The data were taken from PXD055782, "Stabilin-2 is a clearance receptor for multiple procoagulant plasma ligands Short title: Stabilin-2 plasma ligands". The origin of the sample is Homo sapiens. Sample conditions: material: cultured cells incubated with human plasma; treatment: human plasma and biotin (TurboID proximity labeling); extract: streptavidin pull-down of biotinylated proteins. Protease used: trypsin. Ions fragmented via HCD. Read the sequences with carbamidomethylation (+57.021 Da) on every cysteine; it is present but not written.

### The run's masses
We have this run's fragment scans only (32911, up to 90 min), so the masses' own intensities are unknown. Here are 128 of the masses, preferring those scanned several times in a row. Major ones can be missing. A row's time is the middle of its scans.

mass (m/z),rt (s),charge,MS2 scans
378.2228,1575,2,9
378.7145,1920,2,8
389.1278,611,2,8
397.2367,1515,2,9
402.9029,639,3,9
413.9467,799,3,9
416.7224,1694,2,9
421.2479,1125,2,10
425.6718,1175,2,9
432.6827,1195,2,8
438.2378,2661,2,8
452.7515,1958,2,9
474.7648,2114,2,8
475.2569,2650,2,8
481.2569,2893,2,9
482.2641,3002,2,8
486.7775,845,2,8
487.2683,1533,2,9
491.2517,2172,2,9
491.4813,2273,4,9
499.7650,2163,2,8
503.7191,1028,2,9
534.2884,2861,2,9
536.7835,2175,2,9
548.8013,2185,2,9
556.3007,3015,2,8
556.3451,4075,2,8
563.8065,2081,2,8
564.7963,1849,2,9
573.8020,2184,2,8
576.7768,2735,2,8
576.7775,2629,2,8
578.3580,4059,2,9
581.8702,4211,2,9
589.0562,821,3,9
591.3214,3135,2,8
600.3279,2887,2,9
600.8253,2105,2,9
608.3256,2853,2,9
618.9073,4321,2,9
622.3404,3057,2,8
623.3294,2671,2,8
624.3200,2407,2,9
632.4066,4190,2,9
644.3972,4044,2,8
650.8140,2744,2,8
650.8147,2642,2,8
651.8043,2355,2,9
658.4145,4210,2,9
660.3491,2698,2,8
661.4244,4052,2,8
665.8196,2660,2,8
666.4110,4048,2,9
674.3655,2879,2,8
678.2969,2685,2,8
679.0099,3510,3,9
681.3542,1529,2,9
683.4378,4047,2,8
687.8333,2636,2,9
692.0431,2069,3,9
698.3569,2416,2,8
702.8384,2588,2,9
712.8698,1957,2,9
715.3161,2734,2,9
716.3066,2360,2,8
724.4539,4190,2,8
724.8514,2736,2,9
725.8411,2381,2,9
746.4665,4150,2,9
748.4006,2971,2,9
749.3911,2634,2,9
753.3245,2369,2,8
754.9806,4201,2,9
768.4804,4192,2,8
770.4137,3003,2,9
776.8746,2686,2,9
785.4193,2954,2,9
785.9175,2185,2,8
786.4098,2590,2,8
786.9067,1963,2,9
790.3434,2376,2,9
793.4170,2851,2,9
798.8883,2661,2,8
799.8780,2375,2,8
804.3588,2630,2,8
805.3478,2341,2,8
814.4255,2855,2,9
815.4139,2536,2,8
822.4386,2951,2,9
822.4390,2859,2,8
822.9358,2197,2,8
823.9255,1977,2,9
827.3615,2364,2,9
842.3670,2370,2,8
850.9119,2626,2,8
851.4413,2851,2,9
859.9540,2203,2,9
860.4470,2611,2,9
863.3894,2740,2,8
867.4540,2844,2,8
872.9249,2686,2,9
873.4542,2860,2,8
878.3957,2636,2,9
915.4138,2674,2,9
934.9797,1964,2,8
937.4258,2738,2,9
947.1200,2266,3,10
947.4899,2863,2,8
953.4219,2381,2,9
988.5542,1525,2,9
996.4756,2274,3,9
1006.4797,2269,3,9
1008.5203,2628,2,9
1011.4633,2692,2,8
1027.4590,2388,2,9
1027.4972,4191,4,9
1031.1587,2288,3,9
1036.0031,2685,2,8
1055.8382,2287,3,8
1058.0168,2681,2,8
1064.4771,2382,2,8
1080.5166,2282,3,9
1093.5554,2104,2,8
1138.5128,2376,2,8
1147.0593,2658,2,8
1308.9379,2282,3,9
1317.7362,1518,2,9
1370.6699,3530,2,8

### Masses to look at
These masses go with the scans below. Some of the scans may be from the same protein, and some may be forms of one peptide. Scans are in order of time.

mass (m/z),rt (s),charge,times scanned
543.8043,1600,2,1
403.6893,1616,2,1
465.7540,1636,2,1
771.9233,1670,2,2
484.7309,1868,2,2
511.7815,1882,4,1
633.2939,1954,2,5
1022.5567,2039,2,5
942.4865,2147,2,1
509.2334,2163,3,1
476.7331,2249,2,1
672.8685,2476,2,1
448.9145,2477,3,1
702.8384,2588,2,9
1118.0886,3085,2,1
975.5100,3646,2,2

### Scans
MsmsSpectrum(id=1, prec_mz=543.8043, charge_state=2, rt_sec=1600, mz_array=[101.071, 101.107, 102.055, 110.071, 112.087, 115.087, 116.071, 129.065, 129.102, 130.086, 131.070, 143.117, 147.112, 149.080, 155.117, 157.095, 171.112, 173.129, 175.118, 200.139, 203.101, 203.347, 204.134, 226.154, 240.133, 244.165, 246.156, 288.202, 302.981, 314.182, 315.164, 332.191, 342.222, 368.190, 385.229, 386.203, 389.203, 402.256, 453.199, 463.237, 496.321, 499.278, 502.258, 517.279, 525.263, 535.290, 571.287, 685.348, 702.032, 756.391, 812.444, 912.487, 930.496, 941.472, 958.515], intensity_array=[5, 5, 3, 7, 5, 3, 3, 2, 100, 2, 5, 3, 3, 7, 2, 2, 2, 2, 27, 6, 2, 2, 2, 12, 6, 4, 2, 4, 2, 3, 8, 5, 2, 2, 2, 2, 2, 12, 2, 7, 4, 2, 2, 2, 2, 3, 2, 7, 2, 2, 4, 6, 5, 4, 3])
Ranked matches:
#1 KEQLADARR (99%)
Protein: DNA topoisomerase 1 (TOP1, P11387)
Annotation: immonium Q = 101.071, a1+ = 101.107, immonium E = 102.055, immonium R-NH3 = 112.087, y1+ = 175.118, b2-H2O+ = 240.133, b3-H2O+ = 368.190, y3-NH3+ = 385.229, b3+ = 386.203, y3+ = 402.256, b4+ = 499.278, y4+ = 517.279, precursor-NH3++ = 535.290, y5-NH3+ = 571.287, b6+ = 685.348, b7+ = 756.391, y7-NH3+ = 812.444, b8+ = 912.487, y8-NH3+ = 941.472, y8+ = 958.515

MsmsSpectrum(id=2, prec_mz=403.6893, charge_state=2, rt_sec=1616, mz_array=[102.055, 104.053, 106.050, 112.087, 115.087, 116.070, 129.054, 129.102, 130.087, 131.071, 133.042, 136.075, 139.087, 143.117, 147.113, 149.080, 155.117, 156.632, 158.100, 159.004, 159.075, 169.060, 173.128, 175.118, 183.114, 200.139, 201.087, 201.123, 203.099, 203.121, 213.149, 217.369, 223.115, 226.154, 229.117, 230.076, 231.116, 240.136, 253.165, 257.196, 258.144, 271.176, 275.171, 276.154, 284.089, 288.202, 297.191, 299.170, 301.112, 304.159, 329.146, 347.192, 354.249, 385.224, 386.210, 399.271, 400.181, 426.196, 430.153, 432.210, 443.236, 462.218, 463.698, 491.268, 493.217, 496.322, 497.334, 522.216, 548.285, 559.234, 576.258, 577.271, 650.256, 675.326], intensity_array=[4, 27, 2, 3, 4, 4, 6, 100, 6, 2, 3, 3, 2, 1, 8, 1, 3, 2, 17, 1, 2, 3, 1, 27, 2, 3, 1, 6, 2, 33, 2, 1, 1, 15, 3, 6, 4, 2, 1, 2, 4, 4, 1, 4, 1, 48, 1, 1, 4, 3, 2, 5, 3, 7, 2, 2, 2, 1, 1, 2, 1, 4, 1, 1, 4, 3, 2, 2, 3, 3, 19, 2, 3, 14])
Ranked matches:
#1 MVNDAEK (99%)
Protein: Endoplasmic reticulum chaperone BiP (HSPA5, P11021)
Annotation: immonium E = 102.055, immonium M = 104.053, y1-H2O+ = 129.102, y1-NH3+ = 130.087, y1+ = 147.113, a2+ = 203.121, b2+ = 231.116, y2-H2O+ = 258.144, y2+ = 276.154, internal NDA = 301.112, internal VND = 329.146, y3+ = 347.192, internal VNDA = 400.181, internal NDAE = 430.153, y4+ = 462.218, y5-NH3+ = 559.234, y5+ = 576.258, y6+ = 675.326

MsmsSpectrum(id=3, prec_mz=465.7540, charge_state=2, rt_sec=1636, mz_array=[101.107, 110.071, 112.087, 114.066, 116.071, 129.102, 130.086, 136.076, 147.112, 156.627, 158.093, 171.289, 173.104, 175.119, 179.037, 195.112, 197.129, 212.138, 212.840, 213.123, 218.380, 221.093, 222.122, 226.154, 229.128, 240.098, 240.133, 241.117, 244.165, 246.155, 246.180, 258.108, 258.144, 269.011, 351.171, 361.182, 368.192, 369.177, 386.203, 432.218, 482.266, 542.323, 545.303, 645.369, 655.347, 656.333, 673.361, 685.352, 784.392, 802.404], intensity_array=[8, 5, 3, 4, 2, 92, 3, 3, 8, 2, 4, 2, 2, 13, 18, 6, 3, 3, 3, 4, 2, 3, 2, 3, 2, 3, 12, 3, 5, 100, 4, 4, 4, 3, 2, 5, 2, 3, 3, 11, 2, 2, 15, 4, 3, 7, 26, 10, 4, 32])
Relative to scan 1, this peptide measures about 156.10 Da lighter. Recurring here: that scan's b3+, b6+ and y1+. Shifted by that mass: scan 1's y3+ to 246.155 (y2+ here), y4+ to 361.182 (y3+ here), y8+ to 802.404 (y7+ here).
Ranked matches:
#1 KEQLADAR (99%)
Protein: DNA topoisomerase 1 (TOP1, P11387)
Annotation: a1+ = 101.107, immonium R-NH3 = 112.087, y1-NH3+ = 158.093, y1+ = 175.119, y2-NH3+ = 229.128, internal EQ-H2O = 240.098, b2-H2O+ = 240.133, b2-NH3+ = 241.117, y2+ = 246.155, internal EQ = 258.108, b2+ = 258.144, y3+ = 361.182, b3-H2O+ = 368.192, b3-NH3+ = 369.177, b3+ = 386.203, y4+ = 432.218, y5+ = 545.303, y6-H2O+ = 655.347, y6-NH3+ = 656.333, y6+ = 673.361, b6+ = 685.352, y7-H2O+ = 784.392, y7+ = 802.404

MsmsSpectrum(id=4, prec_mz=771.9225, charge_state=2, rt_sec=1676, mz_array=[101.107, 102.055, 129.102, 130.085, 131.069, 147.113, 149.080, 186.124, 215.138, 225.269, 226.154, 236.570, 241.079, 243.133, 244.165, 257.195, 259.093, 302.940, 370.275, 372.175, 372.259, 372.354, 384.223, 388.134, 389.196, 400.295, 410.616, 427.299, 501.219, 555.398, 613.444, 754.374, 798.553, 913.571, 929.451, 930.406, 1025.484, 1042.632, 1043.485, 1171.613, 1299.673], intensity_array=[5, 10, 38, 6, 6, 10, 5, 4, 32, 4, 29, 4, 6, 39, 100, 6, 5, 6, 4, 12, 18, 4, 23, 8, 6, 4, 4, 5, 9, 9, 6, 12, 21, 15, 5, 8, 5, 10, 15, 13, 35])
Ranked matches:
#1 LEEEEDGKLKKPK (99%)
Protein: DNA topoisomerase 1 (TOP1, P11387)
Annotation: immonium K = 101.107, immonium E = 102.055, y1-H2O+ = 129.102, y1-NH3+ = 130.085, y1+ = 147.113, internal GK = 186.124, a2+ = 215.138, y2-H2O+ = 226.154, internal EE-H2O = 241.079, b2+ = 243.133, y2+ = 244.165, internal KK = 257.195, internal EE = 259.093, b3+ = 372.175, y3+ = 372.259, internal EEE = 388.134, internal GKLK = 427.299, b4+ = 501.219, y7+ = 798.553, y8+ = 913.571, b8+ = 930.406, b9-H2O+ = 1025.484, b9+ = 1043.485, b11+ = 1299.673

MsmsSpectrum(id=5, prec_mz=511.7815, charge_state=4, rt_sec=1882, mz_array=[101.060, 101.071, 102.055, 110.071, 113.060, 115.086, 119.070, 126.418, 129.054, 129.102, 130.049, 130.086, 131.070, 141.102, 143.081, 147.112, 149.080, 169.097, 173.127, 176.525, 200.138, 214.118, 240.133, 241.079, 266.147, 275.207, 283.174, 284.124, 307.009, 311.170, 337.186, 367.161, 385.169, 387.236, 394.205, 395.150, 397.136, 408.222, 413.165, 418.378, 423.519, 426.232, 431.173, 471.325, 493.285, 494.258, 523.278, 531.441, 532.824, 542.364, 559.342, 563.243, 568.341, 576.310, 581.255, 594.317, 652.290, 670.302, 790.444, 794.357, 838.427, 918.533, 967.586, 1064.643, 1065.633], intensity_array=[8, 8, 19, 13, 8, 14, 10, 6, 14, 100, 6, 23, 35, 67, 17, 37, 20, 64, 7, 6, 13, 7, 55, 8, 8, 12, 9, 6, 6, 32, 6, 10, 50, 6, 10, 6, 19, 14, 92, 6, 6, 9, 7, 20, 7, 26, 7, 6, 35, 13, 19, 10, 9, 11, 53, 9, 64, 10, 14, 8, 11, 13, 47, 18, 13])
Ranked matches:
#1 [Acetyl]-SETAPAAPAAAPPAEKAPVKK (99%)
Protein: Histone H1.2 (H1-2, P16403)
Annotation: a1+ = 102.055, y1-H2O+ = 129.102, b1+ = 130.049, y1-NH3+ = 130.086, y1+ = 147.112, internal AAA = 214.118, internal APA = 240.133, b2-H2O+ = 241.079, internal APP = 266.147, y2+ = 275.207, internal APAA = 311.170, internal PAAP = 337.186, internal PAAPA = 408.222, b4-H2O+ = 413.165, internal PAEK = 426.232, b4+ = 431.173, y4+ = 471.325, y10++ = 532.824, y5+ = 542.364, y11-H2O++ = 559.342, y11++ = 568.341, b6-H2O+ = 581.255, internal PPAEKA = 594.317, b7-H2O+ = 652.290, b7+ = 670.302, y9+ = 967.586, y10+ = 1064.643

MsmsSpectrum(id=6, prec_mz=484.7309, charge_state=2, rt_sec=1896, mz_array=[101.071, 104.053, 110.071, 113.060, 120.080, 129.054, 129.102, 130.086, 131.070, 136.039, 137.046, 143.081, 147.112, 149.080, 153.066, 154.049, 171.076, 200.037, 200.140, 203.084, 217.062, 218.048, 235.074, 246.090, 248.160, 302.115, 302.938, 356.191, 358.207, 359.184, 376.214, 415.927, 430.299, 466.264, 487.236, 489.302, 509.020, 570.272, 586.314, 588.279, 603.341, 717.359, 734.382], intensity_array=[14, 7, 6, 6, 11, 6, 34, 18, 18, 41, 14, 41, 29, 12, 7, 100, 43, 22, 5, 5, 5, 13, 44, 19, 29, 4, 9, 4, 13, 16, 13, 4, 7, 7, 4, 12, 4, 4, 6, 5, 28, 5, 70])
Ranked matches:
#1 SM[Oxidation]MNLQTK (99%)
Protein: DNA topoisomerase 1 (TOP1, P11387)
Annotation: immonium Q = 101.071, immonium M = 104.053, y1-H2O+ = 129.102, y1-NH3+ = 130.086, y1+ = 147.112, b2-CH4SO+ = 171.076, b2-H2O+ = 217.062, b2+ = 235.074, y2+ = 248.160, b3-CH4SO+ = 302.115, internal NLQ = 356.191, y3-H2O+ = 358.207, y6-NH3++ = 359.184, y3+ = 376.214, y4+ = 489.302, y5-NH3+ = 586.314, y5+ = 603.341, y6-NH3+ = 717.359, y6+ = 734.382

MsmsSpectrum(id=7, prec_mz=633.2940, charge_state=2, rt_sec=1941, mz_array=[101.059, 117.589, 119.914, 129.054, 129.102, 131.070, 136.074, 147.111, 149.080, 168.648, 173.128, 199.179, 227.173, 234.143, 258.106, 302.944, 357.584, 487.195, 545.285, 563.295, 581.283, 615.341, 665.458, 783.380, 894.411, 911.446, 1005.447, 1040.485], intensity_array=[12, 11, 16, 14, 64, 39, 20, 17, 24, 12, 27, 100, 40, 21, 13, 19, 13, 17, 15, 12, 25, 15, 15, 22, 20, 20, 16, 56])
Ranked matches: unidentified

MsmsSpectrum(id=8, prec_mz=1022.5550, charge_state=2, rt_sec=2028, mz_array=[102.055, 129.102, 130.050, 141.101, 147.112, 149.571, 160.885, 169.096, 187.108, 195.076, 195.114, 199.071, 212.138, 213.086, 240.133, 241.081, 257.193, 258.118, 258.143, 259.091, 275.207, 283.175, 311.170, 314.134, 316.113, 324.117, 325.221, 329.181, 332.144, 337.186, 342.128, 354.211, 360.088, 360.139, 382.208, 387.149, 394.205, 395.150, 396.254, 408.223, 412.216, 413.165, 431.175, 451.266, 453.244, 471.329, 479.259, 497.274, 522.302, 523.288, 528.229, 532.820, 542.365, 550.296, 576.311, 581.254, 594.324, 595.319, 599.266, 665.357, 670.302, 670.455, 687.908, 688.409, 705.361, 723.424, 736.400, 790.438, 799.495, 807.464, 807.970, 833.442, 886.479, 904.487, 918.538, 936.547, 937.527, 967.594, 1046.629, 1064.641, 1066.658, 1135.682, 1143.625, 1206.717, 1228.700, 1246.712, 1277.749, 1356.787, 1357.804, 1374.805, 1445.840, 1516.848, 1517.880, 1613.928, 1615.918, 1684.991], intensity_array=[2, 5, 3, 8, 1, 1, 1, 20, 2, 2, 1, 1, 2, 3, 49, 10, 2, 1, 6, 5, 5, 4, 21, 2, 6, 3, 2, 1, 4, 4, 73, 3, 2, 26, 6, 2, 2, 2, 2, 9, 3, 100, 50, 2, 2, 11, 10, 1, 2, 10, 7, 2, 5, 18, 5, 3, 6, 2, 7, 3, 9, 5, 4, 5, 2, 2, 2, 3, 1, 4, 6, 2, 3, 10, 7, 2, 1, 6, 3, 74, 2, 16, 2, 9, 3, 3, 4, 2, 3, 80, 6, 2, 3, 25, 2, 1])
The same neutral mass as scan 5, at another charge, but 2 min later. Recurring here: that scan's b7+, y1+, y2+, y4+, y5+, y9+, y10+ and y10++.
Ranked matches:
#1 [Acetyl]-SETAPAAPAAAPPAEKAPVKK (99%)
Protein: Histone H1.2 (H1-2, P16403)
Annotation: a1+ = 102.055, y1-H2O+ = 129.102, b1+ = 130.050, internal AP-CO = 141.101, y1+ = 147.112, internal AP = 169.096, internal PP = 195.114, internal APA = 240.133, b2-H2O+ = 241.081, internal EK = 258.143, b2+ = 259.091, y2+ = 275.207, internal APAA = 311.170, internal PVK = 325.221, internal AEK = 329.181, a3+ = 332.144, internal PAAP = 337.186, b3-H2O+ = 342.128, b3+ = 360.139, internal PAAPA = 408.223, b4-H2O+ = 413.165, b4+ = 431.175, y4+ = 471.329, internal PAAPAA = 479.259, internal PPAEK = 523.288, b5+ = 528.229, y10++ = 532.820, y5+ = 542.365, b6-H2O+ = 581.254, internal PPAEKA = 594.324, b6+ = 599.266, b7+ = 670.302, y6+ = 670.455, y14++ = 687.908, y14++ isotope = 688.409, y15++ = 723.424, y7+ = 799.495, y17++ = 807.464, y17++ isotope = 807.970, y9+ = 967.594, y10-H2O+ = 1046.629, y10+ = 1064.641, y11+ = 1135.682, y12+ = 1206.717, y13+ = 1277.749, y14-H2O+ = 1356.787, y14+ = 1374.805, y15+ = 1445.840, y17+ = 1613.928

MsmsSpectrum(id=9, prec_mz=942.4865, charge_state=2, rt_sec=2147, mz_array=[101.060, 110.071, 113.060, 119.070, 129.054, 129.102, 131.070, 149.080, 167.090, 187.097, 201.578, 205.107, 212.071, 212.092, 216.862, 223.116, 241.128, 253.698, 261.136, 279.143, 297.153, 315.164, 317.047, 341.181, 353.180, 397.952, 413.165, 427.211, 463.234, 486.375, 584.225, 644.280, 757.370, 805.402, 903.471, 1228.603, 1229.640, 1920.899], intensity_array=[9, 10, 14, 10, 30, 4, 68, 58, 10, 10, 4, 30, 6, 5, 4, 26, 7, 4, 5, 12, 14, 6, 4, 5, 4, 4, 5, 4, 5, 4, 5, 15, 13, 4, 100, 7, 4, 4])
Ranked matches: not identified

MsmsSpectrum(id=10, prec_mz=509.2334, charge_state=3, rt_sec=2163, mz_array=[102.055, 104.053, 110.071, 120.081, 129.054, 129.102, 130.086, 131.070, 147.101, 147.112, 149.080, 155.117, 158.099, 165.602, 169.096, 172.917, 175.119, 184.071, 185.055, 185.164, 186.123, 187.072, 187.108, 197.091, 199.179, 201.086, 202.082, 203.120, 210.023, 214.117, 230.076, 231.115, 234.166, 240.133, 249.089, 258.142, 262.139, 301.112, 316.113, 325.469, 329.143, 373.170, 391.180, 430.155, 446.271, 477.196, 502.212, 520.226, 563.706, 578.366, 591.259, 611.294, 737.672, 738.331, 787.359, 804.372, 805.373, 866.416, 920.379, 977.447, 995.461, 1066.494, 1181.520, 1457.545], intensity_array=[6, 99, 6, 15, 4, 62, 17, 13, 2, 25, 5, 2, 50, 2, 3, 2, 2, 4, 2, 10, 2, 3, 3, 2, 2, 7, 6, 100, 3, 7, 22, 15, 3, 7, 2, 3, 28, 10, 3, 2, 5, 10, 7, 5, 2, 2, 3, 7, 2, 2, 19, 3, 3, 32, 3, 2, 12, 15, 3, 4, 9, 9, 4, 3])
Against scan 2, this peptide measures about 719.31 Da heavier. Shared peaks include that scan's b2+ and y1+. Moved by the same mass: that scan's y2+ to 995.461 (y8+ here), y3+ to 1066.494 (y9+ here), y4+ to 1181.520 (y10+ here).
Ranked matches:
#1 MVNDAEKFAEEDK (99%)
Protein: Endoplasmic reticulum chaperone BiP (HSPA5, P11021)
Annotation: immonium E = 102.055, immonium M = 104.053, immonium F = 120.081, y1-H2O+ = 129.102, y1-NH3+ = 130.086, y1+ = 147.112, internal VN-CO = 186.123, internal DA = 187.072, internal AE = 201.086, internal ND-CO = 202.082, a2+ = 203.120, internal VN = 214.117, internal ND = 230.076, b2+ = 231.115, internal EK-H2O = 240.133, internal EK = 258.142, y2+ = 262.139, internal NDA = 301.112, internal DAE = 316.113, internal VND = 329.143, y3-H2O+ = 373.170, y3+ = 391.180, internal NDAE = 430.155, internal FAEE = 477.196, y4-H2O+ = 502.212, y4+ = 520.226, y5+ = 591.259, y6+ = 738.331, y7+ = 866.416, y8-H2O+ = 977.447, y8+ = 995.461, y9+ = 1066.494, y10+ = 1181.520

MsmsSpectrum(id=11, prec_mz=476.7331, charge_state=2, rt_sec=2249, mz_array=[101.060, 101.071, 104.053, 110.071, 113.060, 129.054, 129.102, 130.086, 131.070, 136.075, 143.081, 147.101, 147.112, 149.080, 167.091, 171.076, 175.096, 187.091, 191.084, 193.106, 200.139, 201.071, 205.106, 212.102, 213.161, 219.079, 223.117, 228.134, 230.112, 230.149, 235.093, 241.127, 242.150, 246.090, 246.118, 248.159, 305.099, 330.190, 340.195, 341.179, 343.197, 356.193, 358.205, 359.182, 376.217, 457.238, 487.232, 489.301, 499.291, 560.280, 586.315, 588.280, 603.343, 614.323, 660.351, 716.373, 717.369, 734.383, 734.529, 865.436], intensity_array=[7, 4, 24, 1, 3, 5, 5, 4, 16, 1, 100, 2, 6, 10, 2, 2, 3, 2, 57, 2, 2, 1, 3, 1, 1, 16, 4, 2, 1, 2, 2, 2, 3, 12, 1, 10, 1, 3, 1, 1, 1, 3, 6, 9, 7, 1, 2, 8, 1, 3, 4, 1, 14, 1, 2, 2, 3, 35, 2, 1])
Against scan 6, the neutral mass is about 16.00 Da lighter. The peaks in common include scan 6's y1+, y2+, y3+, y4+, y5+ and y6+. Shifted by that mass: that scan's b2+ to 219.079.
Ranked matches:
#1 SMMNLQTK (99%)
Protein: DNA topoisomerase 1 (TOP1, P11387)
Annotation: immonium Q = 101.071, immonium M = 104.053, y1-H2O+ = 129.102, y1-NH3+ = 130.086, y1+ = 147.112, a2+ = 191.084, internal NL-CO = 200.139, b2-H2O+ = 201.071, internal QT-H2O = 212.102, b2+ = 219.079, internal NL = 228.134, internal QT = 230.112, y2-H2O+ = 230.149, internal LQ = 242.150, internal MN = 246.090, y2+ = 248.159, internal LQT = 343.197, internal NLQ = 356.193, y3-H2O+ = 358.205, y6-NH3++ = 359.182, y3+ = 376.217, internal NLQT = 457.238, internal MNLQ = 487.232, y4+ = 489.301, y5-NH3+ = 586.315, y5+ = 603.343, y6-H2O+ = 716.373, y6+ = 734.383

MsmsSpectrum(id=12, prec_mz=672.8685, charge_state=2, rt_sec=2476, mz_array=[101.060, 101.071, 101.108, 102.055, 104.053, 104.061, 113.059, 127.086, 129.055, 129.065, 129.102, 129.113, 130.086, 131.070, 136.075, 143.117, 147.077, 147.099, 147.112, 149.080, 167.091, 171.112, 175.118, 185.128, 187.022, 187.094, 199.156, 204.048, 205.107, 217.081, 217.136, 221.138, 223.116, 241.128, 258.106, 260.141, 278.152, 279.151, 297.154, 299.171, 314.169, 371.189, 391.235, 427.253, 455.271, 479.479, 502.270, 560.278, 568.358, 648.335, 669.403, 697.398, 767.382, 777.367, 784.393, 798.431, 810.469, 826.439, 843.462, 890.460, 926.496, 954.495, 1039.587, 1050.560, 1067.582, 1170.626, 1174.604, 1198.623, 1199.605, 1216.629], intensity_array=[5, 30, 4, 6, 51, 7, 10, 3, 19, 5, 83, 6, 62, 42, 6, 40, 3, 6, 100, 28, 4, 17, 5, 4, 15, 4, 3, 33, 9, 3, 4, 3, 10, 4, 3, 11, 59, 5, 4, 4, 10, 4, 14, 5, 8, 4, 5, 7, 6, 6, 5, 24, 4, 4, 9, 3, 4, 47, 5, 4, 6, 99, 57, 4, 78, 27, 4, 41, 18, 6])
Ranked matches:
#1 AVQRLEEQLMK (99%)
Protein: DNA topoisomerase 1 (TOP1, P11387)
Annotation: immonium Q = 101.071, immonium K = 101.108, immonium E = 102.055, immonium M = 104.053, y1-H2O+ = 129.102, immonium R = 129.113, y1-NH3+ = 130.086, a2+ = 143.117, y1+ = 147.112, b2+ = 171.112, internal EQ = 258.106, y2-H2O+ = 260.141, y2+ = 278.152, b3+ = 299.171, internal EQL = 371.189, y3+ = 391.235, b4+ = 455.271, y4-NH3+ = 502.270, b5+ = 568.358, y5+ = 648.335, a6+ = 669.403, b6+ = 697.398, b7+ = 826.439, y7+ = 890.460, a8+ = 926.496, b8+ = 954.495, a9+ = 1039.587, b9-NH3+ = 1050.560, b9+ = 1067.582, a10+ = 1170.626, b10+ = 1198.623

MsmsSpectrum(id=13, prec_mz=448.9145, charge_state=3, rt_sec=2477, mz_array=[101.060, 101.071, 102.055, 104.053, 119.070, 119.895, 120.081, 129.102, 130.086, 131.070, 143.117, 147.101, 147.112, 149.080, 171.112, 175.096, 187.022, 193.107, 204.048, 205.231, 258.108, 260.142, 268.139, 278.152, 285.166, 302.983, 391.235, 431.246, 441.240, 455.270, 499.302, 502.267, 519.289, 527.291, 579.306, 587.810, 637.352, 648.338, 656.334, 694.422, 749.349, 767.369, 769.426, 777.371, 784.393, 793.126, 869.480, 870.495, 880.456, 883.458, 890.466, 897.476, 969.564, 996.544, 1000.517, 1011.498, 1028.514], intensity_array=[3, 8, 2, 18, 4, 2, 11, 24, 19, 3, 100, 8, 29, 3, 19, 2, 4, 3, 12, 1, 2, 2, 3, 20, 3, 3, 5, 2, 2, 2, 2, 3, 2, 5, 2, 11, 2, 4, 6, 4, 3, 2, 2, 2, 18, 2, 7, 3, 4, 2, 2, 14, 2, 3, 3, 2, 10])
Same neutral mass as scan 12, in a different charge state and at about the same time. Shared peaks include scan 12's b2+, b4+, y1+, y2+, y3+, y5+ and y7+.
Ranked matches:
#1 AVQRLEEQLMK (99%)
Protein: DNA topoisomerase 1 (TOP1, P11387)
Annotation: immonium Q = 101.071, immonium E = 102.055, immonium M = 104.053, y1-H2O+ = 129.102, y1-NH3+ = 130.086, a2+ = 143.117, y1+ = 147.112, b2+ = 171.112, internal EQ = 258.108, y2-H2O+ = 260.142, y2+ = 278.152, internal QR = 285.166, y3+ = 391.235, b4+ = 455.270, y4-NH3+ = 502.267, y4+ = 519.289, internal QRLE = 527.291, y9-NH3++ = 579.306, y9++ = 587.810, y10++ = 637.352, y5+ = 648.338, y6+ = 777.371, y7+ = 890.466

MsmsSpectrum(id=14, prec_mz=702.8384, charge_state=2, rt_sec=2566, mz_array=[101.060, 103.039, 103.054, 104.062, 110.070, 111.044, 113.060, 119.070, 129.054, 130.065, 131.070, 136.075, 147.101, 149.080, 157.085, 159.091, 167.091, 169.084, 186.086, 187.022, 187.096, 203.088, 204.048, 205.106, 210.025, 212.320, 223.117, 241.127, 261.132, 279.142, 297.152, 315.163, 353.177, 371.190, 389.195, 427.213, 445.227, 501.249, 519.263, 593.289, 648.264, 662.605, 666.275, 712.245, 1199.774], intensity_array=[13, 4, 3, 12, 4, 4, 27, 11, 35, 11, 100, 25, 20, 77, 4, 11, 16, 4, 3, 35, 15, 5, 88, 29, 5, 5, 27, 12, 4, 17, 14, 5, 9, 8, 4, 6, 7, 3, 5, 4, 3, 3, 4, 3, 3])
Ranked matches: unassigned

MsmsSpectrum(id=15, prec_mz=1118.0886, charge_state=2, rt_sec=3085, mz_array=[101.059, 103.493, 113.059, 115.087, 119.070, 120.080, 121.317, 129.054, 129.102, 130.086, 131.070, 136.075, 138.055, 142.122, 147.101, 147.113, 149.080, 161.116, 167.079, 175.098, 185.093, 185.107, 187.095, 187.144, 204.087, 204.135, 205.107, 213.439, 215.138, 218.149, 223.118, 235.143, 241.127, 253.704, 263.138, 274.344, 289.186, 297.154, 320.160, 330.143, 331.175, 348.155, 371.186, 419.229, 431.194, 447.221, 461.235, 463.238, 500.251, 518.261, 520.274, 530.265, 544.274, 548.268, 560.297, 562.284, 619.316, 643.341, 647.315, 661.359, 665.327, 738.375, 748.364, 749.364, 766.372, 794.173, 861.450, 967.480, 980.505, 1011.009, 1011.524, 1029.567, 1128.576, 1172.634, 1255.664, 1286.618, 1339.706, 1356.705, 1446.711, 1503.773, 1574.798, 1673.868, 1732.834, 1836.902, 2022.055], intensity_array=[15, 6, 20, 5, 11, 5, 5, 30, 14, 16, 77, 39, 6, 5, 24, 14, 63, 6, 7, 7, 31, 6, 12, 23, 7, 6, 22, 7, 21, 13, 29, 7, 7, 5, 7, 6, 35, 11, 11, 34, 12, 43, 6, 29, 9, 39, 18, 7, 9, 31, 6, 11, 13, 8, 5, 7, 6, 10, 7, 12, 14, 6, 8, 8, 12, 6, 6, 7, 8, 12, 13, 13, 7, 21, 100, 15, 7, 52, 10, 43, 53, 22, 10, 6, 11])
Ranked matches:
#1 ITPSYVAFTPEGERLIGDAAK (99%)
Protein: Endoplasmic reticulum chaperone BiP (HSPA5, P11021)
Annotation: immonium F = 120.080, y1-H2O+ = 129.102, y1-NH3+ = 130.086, immonium Y = 136.075, y1+ = 147.113, a2+ = 187.144, b2+ = 215.138, y2+ = 218.149, y3+ = 289.186, internal AFT = 320.160, internal PSY-H2O = 330.143, internal PSY = 348.155, internal VAFT = 419.229, internal PSYV = 447.221, y5+ = 461.235, internal PSYVA = 518.261, b5-H2O+ = 544.274, b5+ = 562.284, b6-H2O+ = 643.341, b6+ = 661.359, internal PSYVAF = 665.327, b14-NH3++ = 766.372, b8-H2O+ = 861.450, b9+ = 980.505, y19++ = 1011.009, y10+ = 1029.567, y12+ = 1255.664, y13+ = 1356.705, y14+ = 1503.773, y15+ = 1574.798, y16+ = 1673.868

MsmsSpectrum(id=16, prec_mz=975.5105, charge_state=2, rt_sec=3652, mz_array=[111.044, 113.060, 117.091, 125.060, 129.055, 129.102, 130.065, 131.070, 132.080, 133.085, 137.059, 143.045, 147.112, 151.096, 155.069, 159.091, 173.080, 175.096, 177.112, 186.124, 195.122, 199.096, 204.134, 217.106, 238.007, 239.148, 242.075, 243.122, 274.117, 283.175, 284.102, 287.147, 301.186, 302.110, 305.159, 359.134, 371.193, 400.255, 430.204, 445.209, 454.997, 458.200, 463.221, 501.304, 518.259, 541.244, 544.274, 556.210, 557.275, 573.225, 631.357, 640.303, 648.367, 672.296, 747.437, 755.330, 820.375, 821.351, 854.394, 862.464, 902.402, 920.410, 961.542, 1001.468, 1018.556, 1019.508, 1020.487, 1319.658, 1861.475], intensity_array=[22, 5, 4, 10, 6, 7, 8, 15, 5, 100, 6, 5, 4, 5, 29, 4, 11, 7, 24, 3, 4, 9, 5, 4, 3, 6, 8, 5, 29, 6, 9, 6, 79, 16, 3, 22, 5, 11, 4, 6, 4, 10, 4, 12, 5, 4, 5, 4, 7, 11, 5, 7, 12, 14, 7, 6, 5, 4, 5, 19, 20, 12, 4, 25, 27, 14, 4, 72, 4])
Ranked matches: unassigned

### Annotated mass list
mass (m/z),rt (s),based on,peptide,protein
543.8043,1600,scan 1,KEQLADARR,TOP1
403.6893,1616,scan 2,MVNDAEK,HSPA5
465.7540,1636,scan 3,KEQLADAR,TOP1
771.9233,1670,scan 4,LEEEEDGKLKKPK,TOP1
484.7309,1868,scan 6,SM[Oxidation]MNLQTK,TOP1
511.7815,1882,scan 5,[Acetyl]-SETAPAAPAAAPPAEKAPVKK,H1-2
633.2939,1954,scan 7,not assigned,-
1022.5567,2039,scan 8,[Acetyl]-SETAPAAPAAAPPAEKAPVKK,H1-2
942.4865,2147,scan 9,not assigned,-
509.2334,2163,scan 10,MVNDAEKFAEEDK,HSPA5
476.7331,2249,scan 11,SMMNLQTK,TOP1
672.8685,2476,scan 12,AVQRLEEQLMK,TOP1
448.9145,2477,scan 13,AVQRLEEQLMK,TOP1
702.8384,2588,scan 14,not assigned,-
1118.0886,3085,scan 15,ITPSYVAFTPEGERLIGDAAK,HSPA5
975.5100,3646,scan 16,not assigned,-

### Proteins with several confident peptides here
- Scans 1, 3, 4, 6, 11, 12 and 13: 5 peptides of DNA topoisomerase 1 (TOP1, P11387). These scans cover residues 165-177, 643-650, 655-663 and 690-700 of its 765 residues.
- Scans 2, 10 and 15: 3 peptides of Endoplasmic reticulum chaperone BiP (HSPA5, P11021). These scans cover residues 61-81 and 541-553 of its 654 residues.